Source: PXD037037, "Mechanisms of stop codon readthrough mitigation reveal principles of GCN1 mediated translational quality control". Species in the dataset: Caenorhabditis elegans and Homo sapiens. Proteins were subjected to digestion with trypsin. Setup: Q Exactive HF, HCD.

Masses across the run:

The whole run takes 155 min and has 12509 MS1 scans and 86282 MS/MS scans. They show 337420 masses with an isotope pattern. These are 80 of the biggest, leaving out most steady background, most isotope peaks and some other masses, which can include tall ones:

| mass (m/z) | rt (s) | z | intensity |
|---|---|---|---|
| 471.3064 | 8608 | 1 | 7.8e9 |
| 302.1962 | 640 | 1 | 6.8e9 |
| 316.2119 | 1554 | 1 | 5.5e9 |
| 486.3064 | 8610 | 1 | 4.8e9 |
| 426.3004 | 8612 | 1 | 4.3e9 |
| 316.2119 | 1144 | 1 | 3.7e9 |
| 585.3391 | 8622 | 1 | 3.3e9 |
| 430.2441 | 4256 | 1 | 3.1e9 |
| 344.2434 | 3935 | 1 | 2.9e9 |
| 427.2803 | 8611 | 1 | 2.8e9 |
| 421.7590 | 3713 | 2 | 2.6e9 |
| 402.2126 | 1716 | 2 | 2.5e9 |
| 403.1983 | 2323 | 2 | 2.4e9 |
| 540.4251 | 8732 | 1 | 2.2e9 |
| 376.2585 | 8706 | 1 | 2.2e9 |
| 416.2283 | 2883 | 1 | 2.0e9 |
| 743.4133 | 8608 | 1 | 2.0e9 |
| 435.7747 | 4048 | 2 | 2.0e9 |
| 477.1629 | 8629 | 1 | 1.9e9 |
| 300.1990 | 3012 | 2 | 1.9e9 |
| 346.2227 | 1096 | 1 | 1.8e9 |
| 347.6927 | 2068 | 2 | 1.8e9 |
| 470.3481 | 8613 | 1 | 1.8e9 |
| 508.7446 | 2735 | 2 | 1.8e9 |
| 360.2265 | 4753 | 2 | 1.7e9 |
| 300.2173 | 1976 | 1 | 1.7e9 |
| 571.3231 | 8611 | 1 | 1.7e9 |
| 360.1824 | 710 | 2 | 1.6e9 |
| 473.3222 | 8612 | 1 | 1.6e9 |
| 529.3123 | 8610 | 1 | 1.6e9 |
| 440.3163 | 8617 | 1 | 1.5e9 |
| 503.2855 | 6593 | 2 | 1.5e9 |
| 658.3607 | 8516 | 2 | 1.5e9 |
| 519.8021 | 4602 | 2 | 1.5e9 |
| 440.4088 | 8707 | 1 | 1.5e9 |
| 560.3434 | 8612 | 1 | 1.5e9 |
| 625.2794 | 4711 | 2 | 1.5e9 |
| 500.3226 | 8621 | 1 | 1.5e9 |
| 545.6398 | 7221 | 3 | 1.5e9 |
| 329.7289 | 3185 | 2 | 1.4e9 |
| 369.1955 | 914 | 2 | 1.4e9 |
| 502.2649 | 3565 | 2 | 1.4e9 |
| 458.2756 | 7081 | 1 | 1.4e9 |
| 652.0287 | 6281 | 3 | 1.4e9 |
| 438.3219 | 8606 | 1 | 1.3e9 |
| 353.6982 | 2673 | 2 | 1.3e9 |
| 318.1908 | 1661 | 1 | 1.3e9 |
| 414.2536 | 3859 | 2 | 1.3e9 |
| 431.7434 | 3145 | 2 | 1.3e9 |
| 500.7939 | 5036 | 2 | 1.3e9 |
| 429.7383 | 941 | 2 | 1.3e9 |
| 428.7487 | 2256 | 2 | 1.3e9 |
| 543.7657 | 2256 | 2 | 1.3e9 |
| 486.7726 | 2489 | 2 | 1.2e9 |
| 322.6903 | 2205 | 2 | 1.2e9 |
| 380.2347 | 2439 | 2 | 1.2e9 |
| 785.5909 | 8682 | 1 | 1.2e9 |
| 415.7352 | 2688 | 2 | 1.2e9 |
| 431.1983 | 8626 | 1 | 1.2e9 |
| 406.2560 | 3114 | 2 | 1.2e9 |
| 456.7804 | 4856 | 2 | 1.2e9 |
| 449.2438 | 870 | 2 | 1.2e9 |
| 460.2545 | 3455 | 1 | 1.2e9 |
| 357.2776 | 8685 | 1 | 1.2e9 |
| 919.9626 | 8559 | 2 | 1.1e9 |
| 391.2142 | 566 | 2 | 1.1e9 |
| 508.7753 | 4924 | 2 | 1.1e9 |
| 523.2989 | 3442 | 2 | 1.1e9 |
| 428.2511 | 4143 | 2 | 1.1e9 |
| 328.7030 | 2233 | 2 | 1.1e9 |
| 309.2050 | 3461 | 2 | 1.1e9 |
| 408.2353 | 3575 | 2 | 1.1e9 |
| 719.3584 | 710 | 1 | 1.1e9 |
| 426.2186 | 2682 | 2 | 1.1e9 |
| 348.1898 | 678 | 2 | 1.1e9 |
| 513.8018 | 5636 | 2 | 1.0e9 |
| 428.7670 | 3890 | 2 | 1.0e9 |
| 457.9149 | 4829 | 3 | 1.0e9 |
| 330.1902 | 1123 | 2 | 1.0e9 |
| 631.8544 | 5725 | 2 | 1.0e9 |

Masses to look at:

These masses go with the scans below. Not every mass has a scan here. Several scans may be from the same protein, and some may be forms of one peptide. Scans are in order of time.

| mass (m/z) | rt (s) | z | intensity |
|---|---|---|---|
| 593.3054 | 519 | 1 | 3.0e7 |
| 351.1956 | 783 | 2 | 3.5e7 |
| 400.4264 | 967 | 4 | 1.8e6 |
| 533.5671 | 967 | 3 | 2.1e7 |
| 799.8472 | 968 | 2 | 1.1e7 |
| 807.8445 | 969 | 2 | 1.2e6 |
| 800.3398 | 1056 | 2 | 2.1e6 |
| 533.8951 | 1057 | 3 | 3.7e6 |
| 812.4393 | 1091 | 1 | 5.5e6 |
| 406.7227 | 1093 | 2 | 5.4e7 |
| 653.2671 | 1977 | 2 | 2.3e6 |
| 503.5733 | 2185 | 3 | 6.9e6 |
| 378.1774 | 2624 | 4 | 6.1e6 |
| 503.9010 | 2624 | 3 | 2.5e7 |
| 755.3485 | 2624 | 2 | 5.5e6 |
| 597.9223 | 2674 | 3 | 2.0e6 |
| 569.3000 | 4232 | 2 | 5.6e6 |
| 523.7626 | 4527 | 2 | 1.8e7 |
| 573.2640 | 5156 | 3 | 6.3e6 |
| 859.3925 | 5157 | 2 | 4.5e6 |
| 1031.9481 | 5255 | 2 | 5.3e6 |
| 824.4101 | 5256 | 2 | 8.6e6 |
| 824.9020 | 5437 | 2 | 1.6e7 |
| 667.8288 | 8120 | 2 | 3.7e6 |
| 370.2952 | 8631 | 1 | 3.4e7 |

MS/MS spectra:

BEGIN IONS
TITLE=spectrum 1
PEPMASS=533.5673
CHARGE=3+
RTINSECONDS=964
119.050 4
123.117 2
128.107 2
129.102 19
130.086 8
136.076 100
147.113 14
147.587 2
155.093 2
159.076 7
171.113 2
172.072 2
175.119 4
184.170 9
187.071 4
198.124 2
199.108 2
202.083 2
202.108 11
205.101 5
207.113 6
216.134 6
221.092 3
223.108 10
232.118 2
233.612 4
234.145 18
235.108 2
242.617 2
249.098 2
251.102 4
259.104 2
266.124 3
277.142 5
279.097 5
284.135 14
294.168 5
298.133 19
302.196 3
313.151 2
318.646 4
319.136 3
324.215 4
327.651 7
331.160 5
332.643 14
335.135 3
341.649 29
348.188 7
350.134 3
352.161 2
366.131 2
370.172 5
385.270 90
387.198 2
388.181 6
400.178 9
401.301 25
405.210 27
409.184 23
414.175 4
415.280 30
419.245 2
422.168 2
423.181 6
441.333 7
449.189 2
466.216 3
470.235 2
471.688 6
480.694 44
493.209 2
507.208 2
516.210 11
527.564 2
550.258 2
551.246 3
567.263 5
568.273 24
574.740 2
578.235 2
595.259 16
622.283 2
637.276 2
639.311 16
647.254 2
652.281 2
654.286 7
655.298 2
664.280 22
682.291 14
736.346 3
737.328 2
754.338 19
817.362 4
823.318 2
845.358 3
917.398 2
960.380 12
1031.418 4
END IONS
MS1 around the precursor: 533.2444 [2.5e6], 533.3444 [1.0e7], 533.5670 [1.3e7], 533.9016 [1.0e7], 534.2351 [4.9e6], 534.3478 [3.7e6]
Labelled peaks: 136.076 -> Imm-Y, 480.694 -> b8++, 341.649 -> b6++, 405.210 -> y4, 568.273 -> y5, 664.280 -> b6-H2O, 129.102 -> y1-H2O, 754.338 -> y7, 298.133 -> b5++, 234.145 -> y2, 639.311 -> y6, 595.259 -> b5, 682.291 -> b6, 332.643 -> b6-H2O++, 147.113 -> y1, 960.380 -> b8, 516.210 -> b9++, 223.108 -> internal SY-CO, 130.086 -> y1-NH3, 348.188 -> y3, 159.076 -> internal GE-CO, 388.181 -> y4-NH3, 471.688 -> b8-H2O++, 216.134 -> y2-H2O, 207.113 -> internal AY-CO, 423.181 -> b7++, 567.263 -> a5, 294.168 -> b2, 205.101 -> b3++, 279.097 -> internal YD, 277.142 -> b2-NH3, 331.160 -> y3-NH3, 1031.418 -> b9, 233.612 -> b4++, 251.102 -> internal SY, 414.175 -> b7-H2O++, 187.071 -> internal GE, 817.362 -> a7, 551.246 -> y5-NH3, 350.134 -> internal YDA, 335.135 -> internal YGN, 845.358 -> b7, 466.216 -> b4, 221.092 -> internal YG, 235.108 -> internal AY, 622.283 -> y6-NH3, 917.398 -> y8, 259.104 -> internal GNS, 387.198 -> y4-H2O, 422.168 -> internal YGNS, 366.131 -> internal SYD, 550.258 -> y5-H2O, 578.235 -> b5-NH3, 202.083 -> internal NS, 172.072 -> internal GN, 527.564 -> precursor-H2O+++, 147.587 -> b2++, 449.189 -> b4-NH3, 507.208 -> b9-H2O++
Candidate: HRDGESYDAYGNSK (near certain, 99%)
Protein: SXP/RAL-2 family protein Ani s 5-like cation-binding domain-containing protein (srlf-7, Q18577)

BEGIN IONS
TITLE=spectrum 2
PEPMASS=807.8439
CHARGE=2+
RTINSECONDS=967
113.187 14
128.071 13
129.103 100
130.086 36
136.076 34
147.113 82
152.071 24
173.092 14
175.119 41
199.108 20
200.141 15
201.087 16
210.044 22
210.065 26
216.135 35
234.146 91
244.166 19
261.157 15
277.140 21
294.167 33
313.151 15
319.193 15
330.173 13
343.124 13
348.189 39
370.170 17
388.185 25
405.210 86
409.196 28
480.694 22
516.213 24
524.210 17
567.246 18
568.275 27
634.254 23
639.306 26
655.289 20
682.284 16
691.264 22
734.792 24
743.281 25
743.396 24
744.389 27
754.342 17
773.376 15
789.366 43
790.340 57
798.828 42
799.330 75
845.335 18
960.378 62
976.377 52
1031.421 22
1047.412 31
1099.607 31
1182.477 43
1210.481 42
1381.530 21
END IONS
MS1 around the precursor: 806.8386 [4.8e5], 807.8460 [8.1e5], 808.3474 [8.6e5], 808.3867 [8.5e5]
Labelled peaks: -
Candidate: no peptide assigned

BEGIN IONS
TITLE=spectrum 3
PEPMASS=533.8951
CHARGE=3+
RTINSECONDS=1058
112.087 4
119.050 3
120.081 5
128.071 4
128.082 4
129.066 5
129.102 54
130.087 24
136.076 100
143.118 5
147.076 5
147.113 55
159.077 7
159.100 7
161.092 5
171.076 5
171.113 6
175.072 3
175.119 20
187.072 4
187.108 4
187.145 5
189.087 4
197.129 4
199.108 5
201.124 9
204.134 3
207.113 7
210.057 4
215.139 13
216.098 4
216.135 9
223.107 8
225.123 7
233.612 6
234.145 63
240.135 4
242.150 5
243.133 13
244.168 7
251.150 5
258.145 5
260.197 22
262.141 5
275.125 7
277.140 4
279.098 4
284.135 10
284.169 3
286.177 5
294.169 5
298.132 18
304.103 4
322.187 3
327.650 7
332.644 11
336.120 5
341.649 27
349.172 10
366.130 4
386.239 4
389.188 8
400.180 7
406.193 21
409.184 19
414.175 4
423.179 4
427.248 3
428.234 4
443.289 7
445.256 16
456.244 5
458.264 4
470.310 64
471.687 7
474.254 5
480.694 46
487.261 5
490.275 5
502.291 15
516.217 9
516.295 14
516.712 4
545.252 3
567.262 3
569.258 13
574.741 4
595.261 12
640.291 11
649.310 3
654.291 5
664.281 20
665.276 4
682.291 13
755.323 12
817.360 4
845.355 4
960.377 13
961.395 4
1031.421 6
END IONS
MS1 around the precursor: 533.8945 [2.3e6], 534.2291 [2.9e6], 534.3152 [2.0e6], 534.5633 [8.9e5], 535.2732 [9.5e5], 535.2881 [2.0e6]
Relative to scan 1, this peptide measures about 0.98 Da heavier. The peaks in common include that scan's b7, b7++, b8, b8++, b9, b9++, y1 and y2. Moved by the same mass: that scan's y3 to 349.172, y4 to 406.193, y5 to 569.258, y6 to 640.291, y7 to 755.323.
Labelled peaks: 136.076 -> Imm-Y, 234.145 -> y2, 147.113 -> y1, 129.102 -> y1-H2O, 480.694 -> b8++, 341.649 -> b6++, 130.087 -> y1-NH3, 406.193 -> y4, 664.281 -> b6-H2O, 298.132 -> b5++, 569.258 -> y5, 682.291 -> b6, 960.377 -> b8, 755.323 -> y7, 595.261 -> b5, 332.644 -> b6-H2O++, 640.291 -> y6, 349.172 -> y3, 516.217 -> b9++, 216.135 -> y2-H2O, 159.077 -> internal GE-CO, 471.687 -> b8-H2O++, 1031.421 -> b9, 233.612 -> b4++, 294.169 -> b2, 336.120 -> internal YGN[Deamidated], 423.179 -> b7++, 187.072 -> internal GE, 414.175 -> b7-H2O++, 279.098 -> internal YD, 112.087 -> Imm-R-NH3, 817.360 -> a7, 277.140 -> b2-NH3, 845.355 -> b7, 366.130 -> internal SYD, 567.262 -> a5
Candidate: HRDGESYDAYGN[Deamidated]SK (near certain, 99%)
Protein: SXP/RAL-2 family protein Ani s 5-like cation-binding domain-containing protein (srlf-7, Q18577)

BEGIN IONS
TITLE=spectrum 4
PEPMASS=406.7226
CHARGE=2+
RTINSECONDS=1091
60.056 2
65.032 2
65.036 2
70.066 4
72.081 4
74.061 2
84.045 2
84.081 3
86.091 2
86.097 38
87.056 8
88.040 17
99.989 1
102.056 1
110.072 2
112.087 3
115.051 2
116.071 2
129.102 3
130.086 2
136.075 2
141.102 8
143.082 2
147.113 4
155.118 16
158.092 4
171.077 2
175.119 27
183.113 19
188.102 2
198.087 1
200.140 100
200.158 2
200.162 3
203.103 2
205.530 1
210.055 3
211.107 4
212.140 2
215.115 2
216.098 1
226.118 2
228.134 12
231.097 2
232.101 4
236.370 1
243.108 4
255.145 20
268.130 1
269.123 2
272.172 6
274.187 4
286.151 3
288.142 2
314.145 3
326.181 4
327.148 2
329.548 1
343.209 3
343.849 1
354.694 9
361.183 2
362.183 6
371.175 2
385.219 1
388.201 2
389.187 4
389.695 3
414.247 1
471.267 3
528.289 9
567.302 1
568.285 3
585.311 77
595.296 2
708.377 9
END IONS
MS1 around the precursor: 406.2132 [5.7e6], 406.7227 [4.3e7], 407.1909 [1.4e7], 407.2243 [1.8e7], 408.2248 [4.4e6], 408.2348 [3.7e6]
Labelled peaks: 200.140 -> a2, 585.311 -> y7, 86.097 -> Imm-L/I, 175.119 -> y1, 255.145 -> y2-NH3, 228.134 -> b2, 528.289 -> y6, 87.056 -> a1, 272.172 -> y2, 70.066 -> Imm-P, 158.092 -> y1-NH3, 211.107 -> b2-NH3, 243.108 -> internal GGGA, 326.181 -> y3-NH3, 343.209 -> y3, 471.267 -> y5, 112.087 -> Imm-R-NH3, 568.285 -> y7-NH3, 143.082 -> internal AA, 115.051 -> internal GG, 414.247 -> y4, 268.130 -> b3-NH3
Candidate: NIGGGAAPR (near certain, 99%)
Protein: SXP/RAL-2 family protein Ani s 5-like cation-binding domain-containing protein (srlf-7, Q18577)

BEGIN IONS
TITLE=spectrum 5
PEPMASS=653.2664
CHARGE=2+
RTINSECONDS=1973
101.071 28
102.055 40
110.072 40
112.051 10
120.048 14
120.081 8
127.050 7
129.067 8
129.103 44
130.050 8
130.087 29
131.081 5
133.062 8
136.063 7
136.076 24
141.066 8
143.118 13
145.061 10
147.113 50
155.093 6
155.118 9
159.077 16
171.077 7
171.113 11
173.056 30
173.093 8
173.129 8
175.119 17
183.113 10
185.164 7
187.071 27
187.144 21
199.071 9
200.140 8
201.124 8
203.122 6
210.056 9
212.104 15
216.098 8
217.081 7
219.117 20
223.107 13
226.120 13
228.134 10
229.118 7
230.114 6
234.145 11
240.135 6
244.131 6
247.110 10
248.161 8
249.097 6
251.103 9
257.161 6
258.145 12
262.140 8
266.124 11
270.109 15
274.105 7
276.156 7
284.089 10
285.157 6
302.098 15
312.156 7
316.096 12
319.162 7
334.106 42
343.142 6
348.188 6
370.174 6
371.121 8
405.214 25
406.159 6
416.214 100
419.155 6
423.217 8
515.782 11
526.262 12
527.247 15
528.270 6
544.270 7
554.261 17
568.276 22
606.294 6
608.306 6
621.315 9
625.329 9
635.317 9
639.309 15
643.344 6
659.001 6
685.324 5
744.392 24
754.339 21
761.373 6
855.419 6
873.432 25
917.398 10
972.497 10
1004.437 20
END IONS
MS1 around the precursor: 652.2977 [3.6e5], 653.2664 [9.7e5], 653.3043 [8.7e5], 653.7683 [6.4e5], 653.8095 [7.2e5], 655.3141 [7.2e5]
Relative to scan 1, the neutral mass is about 293.16 Da lighter. The peaks in common include scan 1's y1, y2, y3, y4, y5, y6, y7 and y8. Moved by the same mass: scan 1's b4 to 173.056 (b2 here), b5 to 302.098 (b3 here).
Labelled peaks: 147.113 -> y1, 129.103 -> y1-H2O, 102.055 -> Imm-E, 173.056 -> b2, 130.087 -> y1-NH3, 405.214 -> y4, 136.076 -> Imm-Y, 568.276 -> y5, 754.339 -> y7, 1004.437 -> y9, 302.098 -> b3, 639.309 -> y6, 234.145 -> y2, 145.061 -> a2, 284.089 -> b3-H2O, 917.398 -> y8, 371.121 -> b4-H2O, 274.105 -> a3, 348.188 -> y3
Candidate: DGESYDAYGNSK (near certain, 99%)
Protein: SXP/RAL-2 family protein Ani s 5-like cation-binding domain-containing protein (srlf-7, Q18577)

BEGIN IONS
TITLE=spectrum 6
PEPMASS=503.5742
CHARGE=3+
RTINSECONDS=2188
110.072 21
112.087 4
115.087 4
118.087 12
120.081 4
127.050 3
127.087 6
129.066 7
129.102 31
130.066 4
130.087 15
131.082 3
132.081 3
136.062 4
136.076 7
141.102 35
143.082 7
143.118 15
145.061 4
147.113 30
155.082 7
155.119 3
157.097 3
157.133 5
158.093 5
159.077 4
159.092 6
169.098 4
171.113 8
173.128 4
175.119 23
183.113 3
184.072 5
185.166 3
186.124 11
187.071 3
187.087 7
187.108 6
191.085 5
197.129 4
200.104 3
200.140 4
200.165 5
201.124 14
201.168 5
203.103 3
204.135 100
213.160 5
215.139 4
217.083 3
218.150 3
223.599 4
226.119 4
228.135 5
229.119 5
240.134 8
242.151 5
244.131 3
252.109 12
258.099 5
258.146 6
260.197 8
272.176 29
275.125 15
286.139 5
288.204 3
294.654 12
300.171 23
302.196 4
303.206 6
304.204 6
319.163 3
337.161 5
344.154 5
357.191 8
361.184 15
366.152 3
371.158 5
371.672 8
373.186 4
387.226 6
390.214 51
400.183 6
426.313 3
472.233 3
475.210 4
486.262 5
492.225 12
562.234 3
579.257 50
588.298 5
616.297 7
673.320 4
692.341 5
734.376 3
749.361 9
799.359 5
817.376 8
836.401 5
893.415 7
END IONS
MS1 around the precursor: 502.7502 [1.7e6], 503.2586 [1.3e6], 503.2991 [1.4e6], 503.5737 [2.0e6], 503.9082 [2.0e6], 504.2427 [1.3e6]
Labelled peaks: 579.257 -> y5, 175.119 -> y1, 110.072 -> Imm-H, 275.125 -> b2, 361.184 -> y3, 252.109 -> b5++, 492.225 -> y4, 749.361 -> y7, 817.376 -> b9, 371.672 -> b8-H2O++, 240.134 -> internal IGS-H2O, 893.415 -> y9, 616.297 -> b6, 258.146 -> internal IGS, 400.183 -> b9-H2O++, 344.154 -> y3-NH3, 158.093 -> y1-NH3, 337.161 -> b7++, 836.401 -> y8, 692.341 -> y6, 371.158 -> b3-H2O, 799.359 -> b9-H2O, 588.298 -> a6, 228.135 -> internal GGI, 223.599 -> b4++, 673.320 -> b7, 112.087 -> Imm-R-NH3, 366.152 -> internal HNGG, 562.234 -> y5-NH3
Candidate: HHNGGIGSGISMGER (near certain, 99%)
Protein: SXP/RAL-2 family protein Ani s 5-like cation-binding domain-containing protein (srlf-7, Q18577)

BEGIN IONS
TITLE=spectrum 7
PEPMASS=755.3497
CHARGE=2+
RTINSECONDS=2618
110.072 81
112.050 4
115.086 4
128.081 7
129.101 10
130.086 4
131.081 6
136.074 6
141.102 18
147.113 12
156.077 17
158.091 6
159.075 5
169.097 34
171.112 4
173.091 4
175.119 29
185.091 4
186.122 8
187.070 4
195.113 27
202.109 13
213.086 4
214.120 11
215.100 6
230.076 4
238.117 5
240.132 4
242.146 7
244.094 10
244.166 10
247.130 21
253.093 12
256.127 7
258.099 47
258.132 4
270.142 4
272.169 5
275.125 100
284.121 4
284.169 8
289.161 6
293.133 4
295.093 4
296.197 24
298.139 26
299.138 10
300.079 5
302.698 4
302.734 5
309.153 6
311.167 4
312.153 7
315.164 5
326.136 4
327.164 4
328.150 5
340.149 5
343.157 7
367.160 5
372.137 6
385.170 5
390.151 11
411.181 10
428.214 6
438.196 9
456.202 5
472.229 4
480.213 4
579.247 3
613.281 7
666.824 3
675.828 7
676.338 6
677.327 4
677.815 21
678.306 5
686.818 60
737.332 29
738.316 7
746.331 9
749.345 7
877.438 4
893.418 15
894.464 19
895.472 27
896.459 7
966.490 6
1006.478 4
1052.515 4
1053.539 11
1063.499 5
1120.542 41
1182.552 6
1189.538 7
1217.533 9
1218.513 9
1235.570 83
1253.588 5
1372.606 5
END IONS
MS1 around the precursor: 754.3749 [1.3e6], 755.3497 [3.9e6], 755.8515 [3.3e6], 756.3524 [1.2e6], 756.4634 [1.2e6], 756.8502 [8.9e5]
Against scan 6, this peptide measures about 0.98 Da heavier. Recurring here: scan 6's b2, y1 and y9.
Labelled peaks: 275.125 -> b2, 1235.570 -> y13, 110.072 -> Imm-H, 686.818 -> y14++, 1120.542 -> y12, 175.119 -> y1, 677.815 -> y14-H2O++, 247.130 -> a2, 893.418 -> y9, 253.093 -> internal HN[Deamidated], 390.151 -> b3, 158.091 -> y1-NH3, 372.137 -> b3-H2O, 315.164 -> internal GIGS, 678.306 -> y14-NH3++, 159.075 -> internal GE-CO, 187.070 -> internal GE, 230.076 -> internal N[Deamidated]GG, 171.112 -> internal GI
Candidate: HHN[Deamidated]GGIGSGISMGER (near certain, 99%)
Protein: SXP/RAL-2 family protein Ani s 5-like cation-binding domain-containing protein (srlf-7, Q18577)

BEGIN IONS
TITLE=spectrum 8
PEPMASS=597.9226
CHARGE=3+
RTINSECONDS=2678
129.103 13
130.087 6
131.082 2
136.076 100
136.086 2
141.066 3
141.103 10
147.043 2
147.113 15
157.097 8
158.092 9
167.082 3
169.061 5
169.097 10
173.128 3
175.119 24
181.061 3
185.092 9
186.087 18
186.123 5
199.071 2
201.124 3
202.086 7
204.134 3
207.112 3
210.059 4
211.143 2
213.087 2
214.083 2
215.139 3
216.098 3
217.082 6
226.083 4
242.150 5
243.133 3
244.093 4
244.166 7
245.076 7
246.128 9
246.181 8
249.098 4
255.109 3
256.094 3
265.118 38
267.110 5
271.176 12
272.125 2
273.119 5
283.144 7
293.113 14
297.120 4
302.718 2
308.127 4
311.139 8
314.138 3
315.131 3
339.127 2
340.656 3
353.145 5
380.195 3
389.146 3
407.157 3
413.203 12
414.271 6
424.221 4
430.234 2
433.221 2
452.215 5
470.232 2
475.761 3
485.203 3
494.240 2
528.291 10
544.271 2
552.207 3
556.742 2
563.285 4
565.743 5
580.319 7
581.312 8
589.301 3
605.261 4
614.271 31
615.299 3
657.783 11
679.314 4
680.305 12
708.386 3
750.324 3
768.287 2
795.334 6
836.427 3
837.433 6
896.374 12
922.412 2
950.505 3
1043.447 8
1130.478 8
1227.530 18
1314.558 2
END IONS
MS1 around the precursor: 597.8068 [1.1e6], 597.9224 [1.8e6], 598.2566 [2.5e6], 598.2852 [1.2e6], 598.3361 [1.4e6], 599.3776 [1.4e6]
Labelled peaks: -
Candidate: unknown

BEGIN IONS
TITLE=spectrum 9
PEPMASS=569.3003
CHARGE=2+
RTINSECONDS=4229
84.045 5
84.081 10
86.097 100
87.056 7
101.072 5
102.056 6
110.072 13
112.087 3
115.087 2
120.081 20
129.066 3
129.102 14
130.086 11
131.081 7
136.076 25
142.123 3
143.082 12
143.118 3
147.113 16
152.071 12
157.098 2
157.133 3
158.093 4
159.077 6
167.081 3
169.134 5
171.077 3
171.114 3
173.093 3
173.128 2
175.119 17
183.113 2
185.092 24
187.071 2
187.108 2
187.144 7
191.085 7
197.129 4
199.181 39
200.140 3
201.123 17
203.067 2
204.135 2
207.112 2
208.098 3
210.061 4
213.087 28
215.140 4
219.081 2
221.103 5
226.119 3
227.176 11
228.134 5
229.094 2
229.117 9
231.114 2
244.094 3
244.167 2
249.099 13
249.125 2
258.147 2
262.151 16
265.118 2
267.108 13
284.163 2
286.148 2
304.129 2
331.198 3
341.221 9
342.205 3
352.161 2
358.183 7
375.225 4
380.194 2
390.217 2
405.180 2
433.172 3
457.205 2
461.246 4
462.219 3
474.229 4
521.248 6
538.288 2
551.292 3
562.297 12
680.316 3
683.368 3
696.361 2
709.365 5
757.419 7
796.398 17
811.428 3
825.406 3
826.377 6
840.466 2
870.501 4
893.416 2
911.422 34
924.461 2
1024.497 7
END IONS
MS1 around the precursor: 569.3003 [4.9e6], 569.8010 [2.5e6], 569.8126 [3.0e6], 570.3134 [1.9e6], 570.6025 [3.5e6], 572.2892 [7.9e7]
Labelled peaks: 86.097 -> Imm-L/I, 199.181 -> a2, 911.422 -> y8, 120.081 -> Imm-F, 175.119 -> y1, 796.398 -> y7, 562.297 -> y5, 227.176 -> b2, 1024.497 -> y9, 84.045 -> Imm-Q-NH3, 101.072 -> Imm-Q, 709.365 -> y6, 158.093 -> y1-NH3, 461.246 -> y4, 342.205 -> b3, 112.087 -> Imm-R-NH3, 893.416 -> y8-H2O, 286.148 -> y2-NH3
Candidate: ILDSFTGTQR (near certain, 99%)
Protein: AB hydrolase-1 domain-containing protein (CELE_Y73C8B.3, Q9N4E2)

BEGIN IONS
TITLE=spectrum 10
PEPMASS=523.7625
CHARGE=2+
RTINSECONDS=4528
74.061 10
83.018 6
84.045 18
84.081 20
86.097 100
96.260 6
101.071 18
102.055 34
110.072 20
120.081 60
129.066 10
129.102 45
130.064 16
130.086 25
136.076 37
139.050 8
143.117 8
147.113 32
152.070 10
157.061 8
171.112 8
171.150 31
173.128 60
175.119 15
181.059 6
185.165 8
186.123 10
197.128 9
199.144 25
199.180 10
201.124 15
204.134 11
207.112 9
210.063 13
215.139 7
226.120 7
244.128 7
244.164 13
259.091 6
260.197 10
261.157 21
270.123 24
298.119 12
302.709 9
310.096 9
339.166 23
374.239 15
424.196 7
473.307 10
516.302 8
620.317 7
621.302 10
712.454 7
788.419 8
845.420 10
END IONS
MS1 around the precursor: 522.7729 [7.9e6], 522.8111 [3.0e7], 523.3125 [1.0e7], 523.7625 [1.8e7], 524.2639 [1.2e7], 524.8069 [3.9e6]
Labelled peaks: -
Candidate: no confident match

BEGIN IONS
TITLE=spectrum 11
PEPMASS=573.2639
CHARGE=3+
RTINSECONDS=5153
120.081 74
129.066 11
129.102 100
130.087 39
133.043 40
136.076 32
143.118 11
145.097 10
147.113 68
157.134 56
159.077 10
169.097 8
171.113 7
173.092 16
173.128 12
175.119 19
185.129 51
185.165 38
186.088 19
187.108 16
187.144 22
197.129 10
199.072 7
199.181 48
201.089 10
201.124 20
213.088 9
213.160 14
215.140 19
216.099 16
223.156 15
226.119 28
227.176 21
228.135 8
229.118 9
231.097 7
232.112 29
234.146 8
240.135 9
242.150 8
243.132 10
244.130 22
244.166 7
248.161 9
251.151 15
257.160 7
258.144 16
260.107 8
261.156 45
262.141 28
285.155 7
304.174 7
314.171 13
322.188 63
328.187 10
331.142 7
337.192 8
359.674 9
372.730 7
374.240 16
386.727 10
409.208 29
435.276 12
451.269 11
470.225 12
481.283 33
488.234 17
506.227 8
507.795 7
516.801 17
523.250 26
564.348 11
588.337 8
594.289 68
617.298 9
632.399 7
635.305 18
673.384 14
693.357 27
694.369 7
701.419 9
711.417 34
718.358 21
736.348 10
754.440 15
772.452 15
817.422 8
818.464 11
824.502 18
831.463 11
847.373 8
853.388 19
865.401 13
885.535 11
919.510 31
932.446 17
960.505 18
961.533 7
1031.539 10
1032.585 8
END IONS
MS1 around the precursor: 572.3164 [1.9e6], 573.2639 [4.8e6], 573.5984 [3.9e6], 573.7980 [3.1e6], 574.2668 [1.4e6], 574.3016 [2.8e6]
Labelled peaks: 129.102 -> y1-H2O, 120.081 -> Imm-F, 594.289 -> y5, 147.113 -> y1, 133.043 -> Imm-C(cam), 130.087 -> y1-NH3, 409.208 -> y3, 262.141 -> y2, 693.357 -> y6, 523.250 -> y4, 244.130 -> y2-H2O, 853.388 -> y7, 635.305 -> b5, 488.234 -> b4, 258.144 -> b2, 865.401 -> b7, 470.225 -> b4-H2O, 736.348 -> b6, 617.298 -> b5-H2O, 240.135 -> b2-H2O, 359.674 -> b6-H2O++, 847.373 -> b7-H2O, 506.227 -> y4-NH3, 331.142 -> internal C[Carbamidomethyl]VA, 285.155 -> internal VAN
Candidate: KEETFTEC[Carbamidomethyl]VANFDK (near certain, 99%)
Protein: Alpha-soluble NSF attachment protein (snap-1, Q18921)

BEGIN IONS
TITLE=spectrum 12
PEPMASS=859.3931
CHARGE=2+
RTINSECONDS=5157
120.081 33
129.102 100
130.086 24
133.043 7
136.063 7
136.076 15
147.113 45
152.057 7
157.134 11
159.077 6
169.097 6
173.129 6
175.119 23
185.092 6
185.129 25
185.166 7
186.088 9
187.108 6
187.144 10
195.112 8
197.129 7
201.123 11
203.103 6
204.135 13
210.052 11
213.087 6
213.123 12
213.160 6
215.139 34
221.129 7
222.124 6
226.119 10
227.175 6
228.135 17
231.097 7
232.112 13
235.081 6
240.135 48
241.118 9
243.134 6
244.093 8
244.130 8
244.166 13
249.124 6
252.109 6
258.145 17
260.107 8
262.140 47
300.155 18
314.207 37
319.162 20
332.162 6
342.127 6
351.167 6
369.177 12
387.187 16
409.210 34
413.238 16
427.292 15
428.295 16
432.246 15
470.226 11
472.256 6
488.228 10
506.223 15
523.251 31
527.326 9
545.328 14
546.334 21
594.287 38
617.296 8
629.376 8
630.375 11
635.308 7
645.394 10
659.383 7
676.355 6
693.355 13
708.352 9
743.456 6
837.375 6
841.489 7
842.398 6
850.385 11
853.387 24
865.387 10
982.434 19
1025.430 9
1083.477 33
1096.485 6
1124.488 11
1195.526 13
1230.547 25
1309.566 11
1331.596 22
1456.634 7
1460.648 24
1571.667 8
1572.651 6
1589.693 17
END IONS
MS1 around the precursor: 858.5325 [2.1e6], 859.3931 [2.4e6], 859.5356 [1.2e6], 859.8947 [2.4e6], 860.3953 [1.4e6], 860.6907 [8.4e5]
The same neutral mass as scan 11, in a different charge state and at about the same time. The peaks in common include that scan's b7, y1, y2, y3, y4, y5, y6 and y7.
Labelled peaks: 129.102 -> y1-H2O, 240.135 -> b2-H2O, 262.140 -> y2, 147.113 -> y1, 594.287 -> y5, 409.210 -> y3, 120.081 -> Imm-F, 1083.477 -> y9, 523.251 -> y4, 1230.547 -> y10, 853.387 -> y7, 1460.648 -> y12, 130.086 -> y1-NH3, 1331.596 -> y11, 982.434 -> y8, 258.145 -> b2, 1589.693 -> y13, 387.187 -> b3, 506.223 -> y4-NH3, 1195.526 -> b10, 232.112 -> internal C[Carbamidomethyl]V-CO, 693.355 -> y6, 369.177 -> b3-H2O, 1124.488 -> b9, 470.226 -> b4-H2O, 850.385 -> precursor-H2O++, 1309.566 -> b11, 488.228 -> b4, 865.387 -> b7, 1025.430 -> b8, 186.088 -> internal AN, 241.118 -> b2-NH3, 617.296 -> b5-H2O, 260.107 -> internal C[Carbamidomethyl]V, 1571.667 -> b13, 244.130 -> y2-H2O, 231.097 -> internal ET, 1456.634 -> b12, 133.043 -> Imm-C(cam), 221.129 -> internal TF-CO, 635.308 -> b5, 203.103 -> internal ET-CO, 1572.651 -> y13-NH3, 249.124 -> internal TF, 213.087 -> internal ET-H2O
Candidate: KEETFTEC[Carbamidomethyl]VANFDK (near certain, 99%)
Protein: Alpha-soluble NSF attachment protein (snap-1, Q18921)

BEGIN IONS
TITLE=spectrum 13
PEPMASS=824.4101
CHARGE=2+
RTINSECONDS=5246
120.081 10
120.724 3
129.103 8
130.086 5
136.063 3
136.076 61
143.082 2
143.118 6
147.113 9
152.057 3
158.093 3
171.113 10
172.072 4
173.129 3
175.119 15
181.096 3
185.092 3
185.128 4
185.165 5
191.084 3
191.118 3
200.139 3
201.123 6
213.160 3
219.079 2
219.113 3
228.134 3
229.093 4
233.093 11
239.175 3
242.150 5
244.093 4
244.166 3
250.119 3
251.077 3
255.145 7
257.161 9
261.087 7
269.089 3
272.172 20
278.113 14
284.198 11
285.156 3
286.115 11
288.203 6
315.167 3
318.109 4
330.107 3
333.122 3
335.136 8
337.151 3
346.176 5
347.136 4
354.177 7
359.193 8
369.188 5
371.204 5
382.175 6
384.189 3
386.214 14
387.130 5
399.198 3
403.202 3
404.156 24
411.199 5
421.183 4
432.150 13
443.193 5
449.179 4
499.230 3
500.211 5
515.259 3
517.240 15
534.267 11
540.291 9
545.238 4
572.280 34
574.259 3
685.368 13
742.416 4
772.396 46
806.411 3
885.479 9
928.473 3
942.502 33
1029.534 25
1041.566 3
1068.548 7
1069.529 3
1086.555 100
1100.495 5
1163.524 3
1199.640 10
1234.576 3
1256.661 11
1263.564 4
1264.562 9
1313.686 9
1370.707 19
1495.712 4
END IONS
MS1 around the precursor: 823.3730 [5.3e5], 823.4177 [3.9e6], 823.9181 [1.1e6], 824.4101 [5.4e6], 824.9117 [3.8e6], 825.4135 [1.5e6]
Labelled peaks: 1086.555 -> y11, 136.076 -> Imm-Y, 772.396 -> y7, 572.280 -> y5, 942.502 -> y9, 1029.534 -> y10, 272.172 -> y2, 1370.707 -> y15, 175.119 -> y1, 386.214 -> y3, 278.113 -> b2, 685.368 -> y6, 432.150 -> b5-NH3, 286.115 -> internal NGGG, 1256.661 -> y13, 171.113 -> internal GI, 1199.640 -> y12, 885.479 -> y8, 1313.686 -> y14, 335.136 -> b3, 255.145 -> y2-NH3, 1068.548 -> y11-H2O, 261.087 -> b2-NH3, 143.118 -> internal GI-CO, 201.123 -> internal IS, 369.188 -> y3-NH3, 318.109 -> b3-NH3, 229.093 -> internal NGG, 172.072 -> internal NG, 545.238 -> b6-NH3, 244.093 -> internal EN, 449.179 -> b5, 421.183 -> a5, 250.119 -> a2, 515.259 -> y4, 285.156 -> internal GGGI, 1069.529 -> y11-NH3, 173.129 -> internal IS-CO, 228.134 -> internal GGI, 315.167 -> internal GIGS, 158.093 -> y1-NH3
Candidate: YNGGGIGSGISIGENPR (near certain, 99%)
Protein: SXP/RAL-2 family protein Ani s 5-like cation-binding domain-containing protein (srlf-7, Q18577)

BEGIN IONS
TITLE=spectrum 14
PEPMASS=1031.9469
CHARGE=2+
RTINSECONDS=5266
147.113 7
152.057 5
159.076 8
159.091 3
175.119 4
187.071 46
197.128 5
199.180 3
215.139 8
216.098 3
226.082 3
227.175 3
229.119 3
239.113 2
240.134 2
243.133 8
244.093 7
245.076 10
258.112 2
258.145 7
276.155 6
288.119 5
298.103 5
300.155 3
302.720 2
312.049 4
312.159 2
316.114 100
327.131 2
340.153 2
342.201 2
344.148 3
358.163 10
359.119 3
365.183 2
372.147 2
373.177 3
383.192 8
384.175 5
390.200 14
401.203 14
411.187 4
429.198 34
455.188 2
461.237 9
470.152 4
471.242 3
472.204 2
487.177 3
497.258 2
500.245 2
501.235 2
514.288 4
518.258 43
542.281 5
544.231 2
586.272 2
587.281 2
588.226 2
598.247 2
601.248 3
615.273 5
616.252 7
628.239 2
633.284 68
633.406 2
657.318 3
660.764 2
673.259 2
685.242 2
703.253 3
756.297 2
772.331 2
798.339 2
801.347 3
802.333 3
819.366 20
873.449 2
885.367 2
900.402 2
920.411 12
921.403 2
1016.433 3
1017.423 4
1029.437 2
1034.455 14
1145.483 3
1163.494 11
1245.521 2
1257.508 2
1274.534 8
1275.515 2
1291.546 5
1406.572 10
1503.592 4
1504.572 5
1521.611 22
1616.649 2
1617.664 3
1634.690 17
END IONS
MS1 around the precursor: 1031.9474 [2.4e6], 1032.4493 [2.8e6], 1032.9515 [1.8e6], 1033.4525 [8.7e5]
Labelled peaks: 316.114 -> b3, 633.284 -> y6, 187.071 -> b2, 518.258 -> y5, 429.198 -> b4, 1521.611 -> y13, 819.366 -> y7, 1634.690 -> y14, 1034.455 -> y9, 401.203 -> a4, 390.200 -> y3, 920.411 -> y8, 1163.494 -> y10, 245.076 -> internal DE, 358.163 -> internal DEI, 1406.572 -> y12, 461.237 -> y4, 159.076 -> a2, 243.133 -> internal EI, 1274.534 -> y11-NH3, 215.139 -> internal EI-CO, 147.113 -> y1, 244.093 -> internal DQ, 258.145 -> y2-H2O, 616.252 -> y6-NH3, 276.155 -> y2, 1291.546 -> y11, 542.281 -> b5, 288.119 -> a3, 298.103 -> b3-H2O, 1504.572 -> y13-NH3, 615.273 -> y6-H2O, 1503.592 -> y13-H2O, 514.288 -> a5, 1017.423 -> y9-NH3, 411.187 -> b4-H2O, 802.333 -> y7-NH3, 471.242 -> internal DEIL, 227.175 -> internal IL, 487.177 -> internal DQEN, 199.180 -> internal IL-CO, 1145.483 -> y10-H2O, 344.148 -> internal LDD, 657.318 -> b6, 1016.433 -> y9-H2O, 1617.664 -> y14-NH3, 229.119 -> internal LD, 801.347 -> y7-H2O, 359.119 -> internal DDQ, 373.177 -> y3-NH3, 216.098 -> internal NT, 159.091 -> Imm-W, 342.201 -> internal ILD, 1029.437 -> b9, 472.204 -> internal LDDQ, 340.153 -> internal DEI-H2O, 900.402 -> b8, 772.331 -> b7, 500.245 -> y5-H2O, 501.235 -> y5-NH3
Candidate: ADEILDDQENTWN[Deamidated]GANEK (near certain, 99%)
Protein: SXP/RAL-2 family protein Ani s 5-like cation-binding domain-containing protein (srlf-7, Q18577)

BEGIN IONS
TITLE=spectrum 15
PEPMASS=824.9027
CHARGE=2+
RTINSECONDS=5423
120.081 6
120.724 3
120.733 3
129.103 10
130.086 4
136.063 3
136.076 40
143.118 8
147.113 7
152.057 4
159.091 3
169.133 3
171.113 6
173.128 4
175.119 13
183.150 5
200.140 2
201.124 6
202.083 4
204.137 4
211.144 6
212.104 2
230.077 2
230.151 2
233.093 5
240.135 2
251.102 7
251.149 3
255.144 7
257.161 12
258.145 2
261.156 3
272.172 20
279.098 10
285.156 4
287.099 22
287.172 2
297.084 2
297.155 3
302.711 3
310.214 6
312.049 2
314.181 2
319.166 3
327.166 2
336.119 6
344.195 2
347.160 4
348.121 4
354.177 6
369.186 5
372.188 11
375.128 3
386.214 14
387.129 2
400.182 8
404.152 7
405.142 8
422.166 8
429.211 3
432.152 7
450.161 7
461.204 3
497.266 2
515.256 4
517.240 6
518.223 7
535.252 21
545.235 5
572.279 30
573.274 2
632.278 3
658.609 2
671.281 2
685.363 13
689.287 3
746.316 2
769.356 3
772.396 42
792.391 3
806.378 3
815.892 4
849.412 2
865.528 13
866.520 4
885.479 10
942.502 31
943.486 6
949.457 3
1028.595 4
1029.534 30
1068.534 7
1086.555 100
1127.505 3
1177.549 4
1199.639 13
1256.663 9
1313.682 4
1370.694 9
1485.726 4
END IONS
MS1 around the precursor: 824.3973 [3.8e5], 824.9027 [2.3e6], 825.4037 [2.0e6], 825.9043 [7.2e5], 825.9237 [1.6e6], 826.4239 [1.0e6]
Compared with scan 13, the neutral mass is about 0.99 Da heavier. Shared peaks include scan 13's y8, y9, y10, y11, y12, y13, y14 and y15. Moved by the same mass: that scan's b2 to 279.098, b3 to 336.119, b5 to 450.161.
Labelled peaks: 1086.555 -> y11, 772.396 -> y7, 136.076 -> Imm-Y, 942.502 -> y9, 572.279 -> y5, 1029.534 -> y10, 287.099 -> internal N[Deamidated]GGG, 272.172 -> y2, 386.214 -> y3, 1199.639 -> y12, 685.363 -> y6, 175.119 -> y1, 885.479 -> y8, 279.098 -> b2, 1370.694 -> y15, 1256.663 -> y13, 143.118 -> internal GI-CO, 422.166 -> a5, 251.102 -> a2, 450.161 -> b5, 1068.534 -> y11-H2O, 432.152 -> b5-H2O, 255.144 -> y2-NH3, 171.113 -> internal GI, 201.124 -> internal IS, 336.119 -> b3, 369.186 -> y3-NH3, 545.235 -> b6-H2O, 1313.682 -> y14, 173.128 -> internal IS-CO, 285.156 -> internal GGGI, 202.083 -> internal GSG, 515.256 -> y4, 1485.726 -> y16, 815.892 -> precursor-H2O++, 375.128 -> b4-H2O, 689.287 -> b8-H2O, 240.135 -> internal IGS-H2O, 230.077 -> internal N[Deamidated]GG, 746.316 -> b9-H2O, 212.104 -> internal NP, 258.145 -> internal IGS
Candidate: YN[Deamidated]GGGIGSGISIGENPR (near certain, 99%)
Protein: SXP/RAL-2 family protein Ani s 5-like cation-binding domain-containing protein (srlf-7, Q18577)

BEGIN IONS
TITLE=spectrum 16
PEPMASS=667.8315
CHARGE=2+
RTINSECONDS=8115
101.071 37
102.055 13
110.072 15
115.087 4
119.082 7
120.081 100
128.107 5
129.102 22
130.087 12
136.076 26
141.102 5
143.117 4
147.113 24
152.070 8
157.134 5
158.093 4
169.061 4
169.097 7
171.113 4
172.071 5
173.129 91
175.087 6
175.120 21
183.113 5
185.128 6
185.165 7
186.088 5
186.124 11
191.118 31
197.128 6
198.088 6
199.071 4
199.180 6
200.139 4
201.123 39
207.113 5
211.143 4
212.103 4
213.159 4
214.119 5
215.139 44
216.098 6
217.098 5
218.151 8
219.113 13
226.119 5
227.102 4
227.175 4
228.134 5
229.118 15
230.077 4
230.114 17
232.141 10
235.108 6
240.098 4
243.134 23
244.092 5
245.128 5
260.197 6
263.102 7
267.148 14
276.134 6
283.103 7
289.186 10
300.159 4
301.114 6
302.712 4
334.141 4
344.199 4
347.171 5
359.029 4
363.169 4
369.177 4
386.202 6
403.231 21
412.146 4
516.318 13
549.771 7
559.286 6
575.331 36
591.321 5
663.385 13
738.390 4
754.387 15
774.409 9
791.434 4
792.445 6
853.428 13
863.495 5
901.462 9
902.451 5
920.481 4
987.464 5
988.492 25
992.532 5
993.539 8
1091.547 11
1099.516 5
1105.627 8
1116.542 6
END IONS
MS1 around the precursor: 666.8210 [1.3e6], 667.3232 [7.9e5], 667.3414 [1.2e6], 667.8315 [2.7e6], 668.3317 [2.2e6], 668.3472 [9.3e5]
Labelled peaks: 120.081 -> Imm-F, 101.071 -> Imm-Q, 191.118 -> a2, 136.076 -> Imm-Y, 988.492 -> y8, 175.120 -> y1, 754.387 -> y6, 219.113 -> b2, 232.141 -> y2, 901.462 -> y7, 549.771 -> y9-H2O++, 1116.542 -> y9, 1099.516 -> y9-NH3, 347.171 -> b3, 591.321 -> y5, 158.093 -> y1-NH3, 363.169 -> internal FQS
Candidate: AFQSFYP[Oxidation]FVGR (long shot, 35%)
Protein: SXP/RAL-2 family protein Ani s 5-like cation-binding domain-containing protein (srlf-7, Q18577), if the peptide is right

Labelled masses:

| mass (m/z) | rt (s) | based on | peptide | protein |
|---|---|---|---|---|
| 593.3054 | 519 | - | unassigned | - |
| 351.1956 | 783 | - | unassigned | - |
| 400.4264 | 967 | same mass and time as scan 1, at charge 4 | HRDGESYDAYGNSK | srlf-7 |
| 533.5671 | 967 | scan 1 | HRDGESYDAYGNSK | srlf-7 |
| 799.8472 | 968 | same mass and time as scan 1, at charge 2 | HRDGESYDAYGNSK | srlf-7 |
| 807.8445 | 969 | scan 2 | unassigned | - |
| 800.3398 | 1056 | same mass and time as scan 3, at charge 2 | HRDGESYDAYGN[Deamidated]SK | srlf-7 |
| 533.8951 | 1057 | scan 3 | HRDGESYDAYGN[Deamidated]SK | srlf-7 |
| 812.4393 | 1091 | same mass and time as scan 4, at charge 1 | NIGGGAAPR | srlf-7 |
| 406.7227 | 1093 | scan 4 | NIGGGAAPR | srlf-7 |
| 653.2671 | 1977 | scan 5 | DGESYDAYGNSK | srlf-7 |
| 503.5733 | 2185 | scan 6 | HHNGGIGSGISMGER | srlf-7 |
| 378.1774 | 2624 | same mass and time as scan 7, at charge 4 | HHN[Deamidated]GGIGSGISMGER | srlf-7 |
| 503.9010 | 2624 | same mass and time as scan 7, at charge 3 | HHN[Deamidated]GGIGSGISMGER | srlf-7 |
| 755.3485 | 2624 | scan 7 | HHN[Deamidated]GGIGSGISMGER | srlf-7 |
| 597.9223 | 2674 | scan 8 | unassigned | - |
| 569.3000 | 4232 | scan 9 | ILDSFTGTQR | AB hydrolase-1 domain-containing protein (Q9N4E2) |
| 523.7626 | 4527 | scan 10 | unassigned | - |
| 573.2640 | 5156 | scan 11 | KEETFTEC[Carbamidomethyl]VANFDK | snap-1 |
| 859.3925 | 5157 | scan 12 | KEETFTEC[Carbamidomethyl]VANFDK | snap-1 |
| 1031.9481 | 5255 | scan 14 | ADEILDDQENTWN[Deamidated]GANEK | srlf-7 |
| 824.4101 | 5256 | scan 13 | YNGGGIGSGISIGENPR | srlf-7 |
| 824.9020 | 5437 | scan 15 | YN[Deamidated]GGGIGSGISIGENPR | srlf-7 |
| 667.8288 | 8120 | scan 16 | AFQSFYP[Oxidation]FVGR (only a guess) | srlf-7, if the peptide is right |
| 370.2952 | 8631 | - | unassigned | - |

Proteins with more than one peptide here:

- Scans 1, 3, 4, 5, 6, 7, 13, 14 and 15: 6 peptides of SXP/RAL-2 family protein Ani s 5-like cation-binding domain-containing protein (srlf-7, Q18577). These scans cover residues 120-137 and 188-242 of its 251 residues. Scan 16 may belong here too.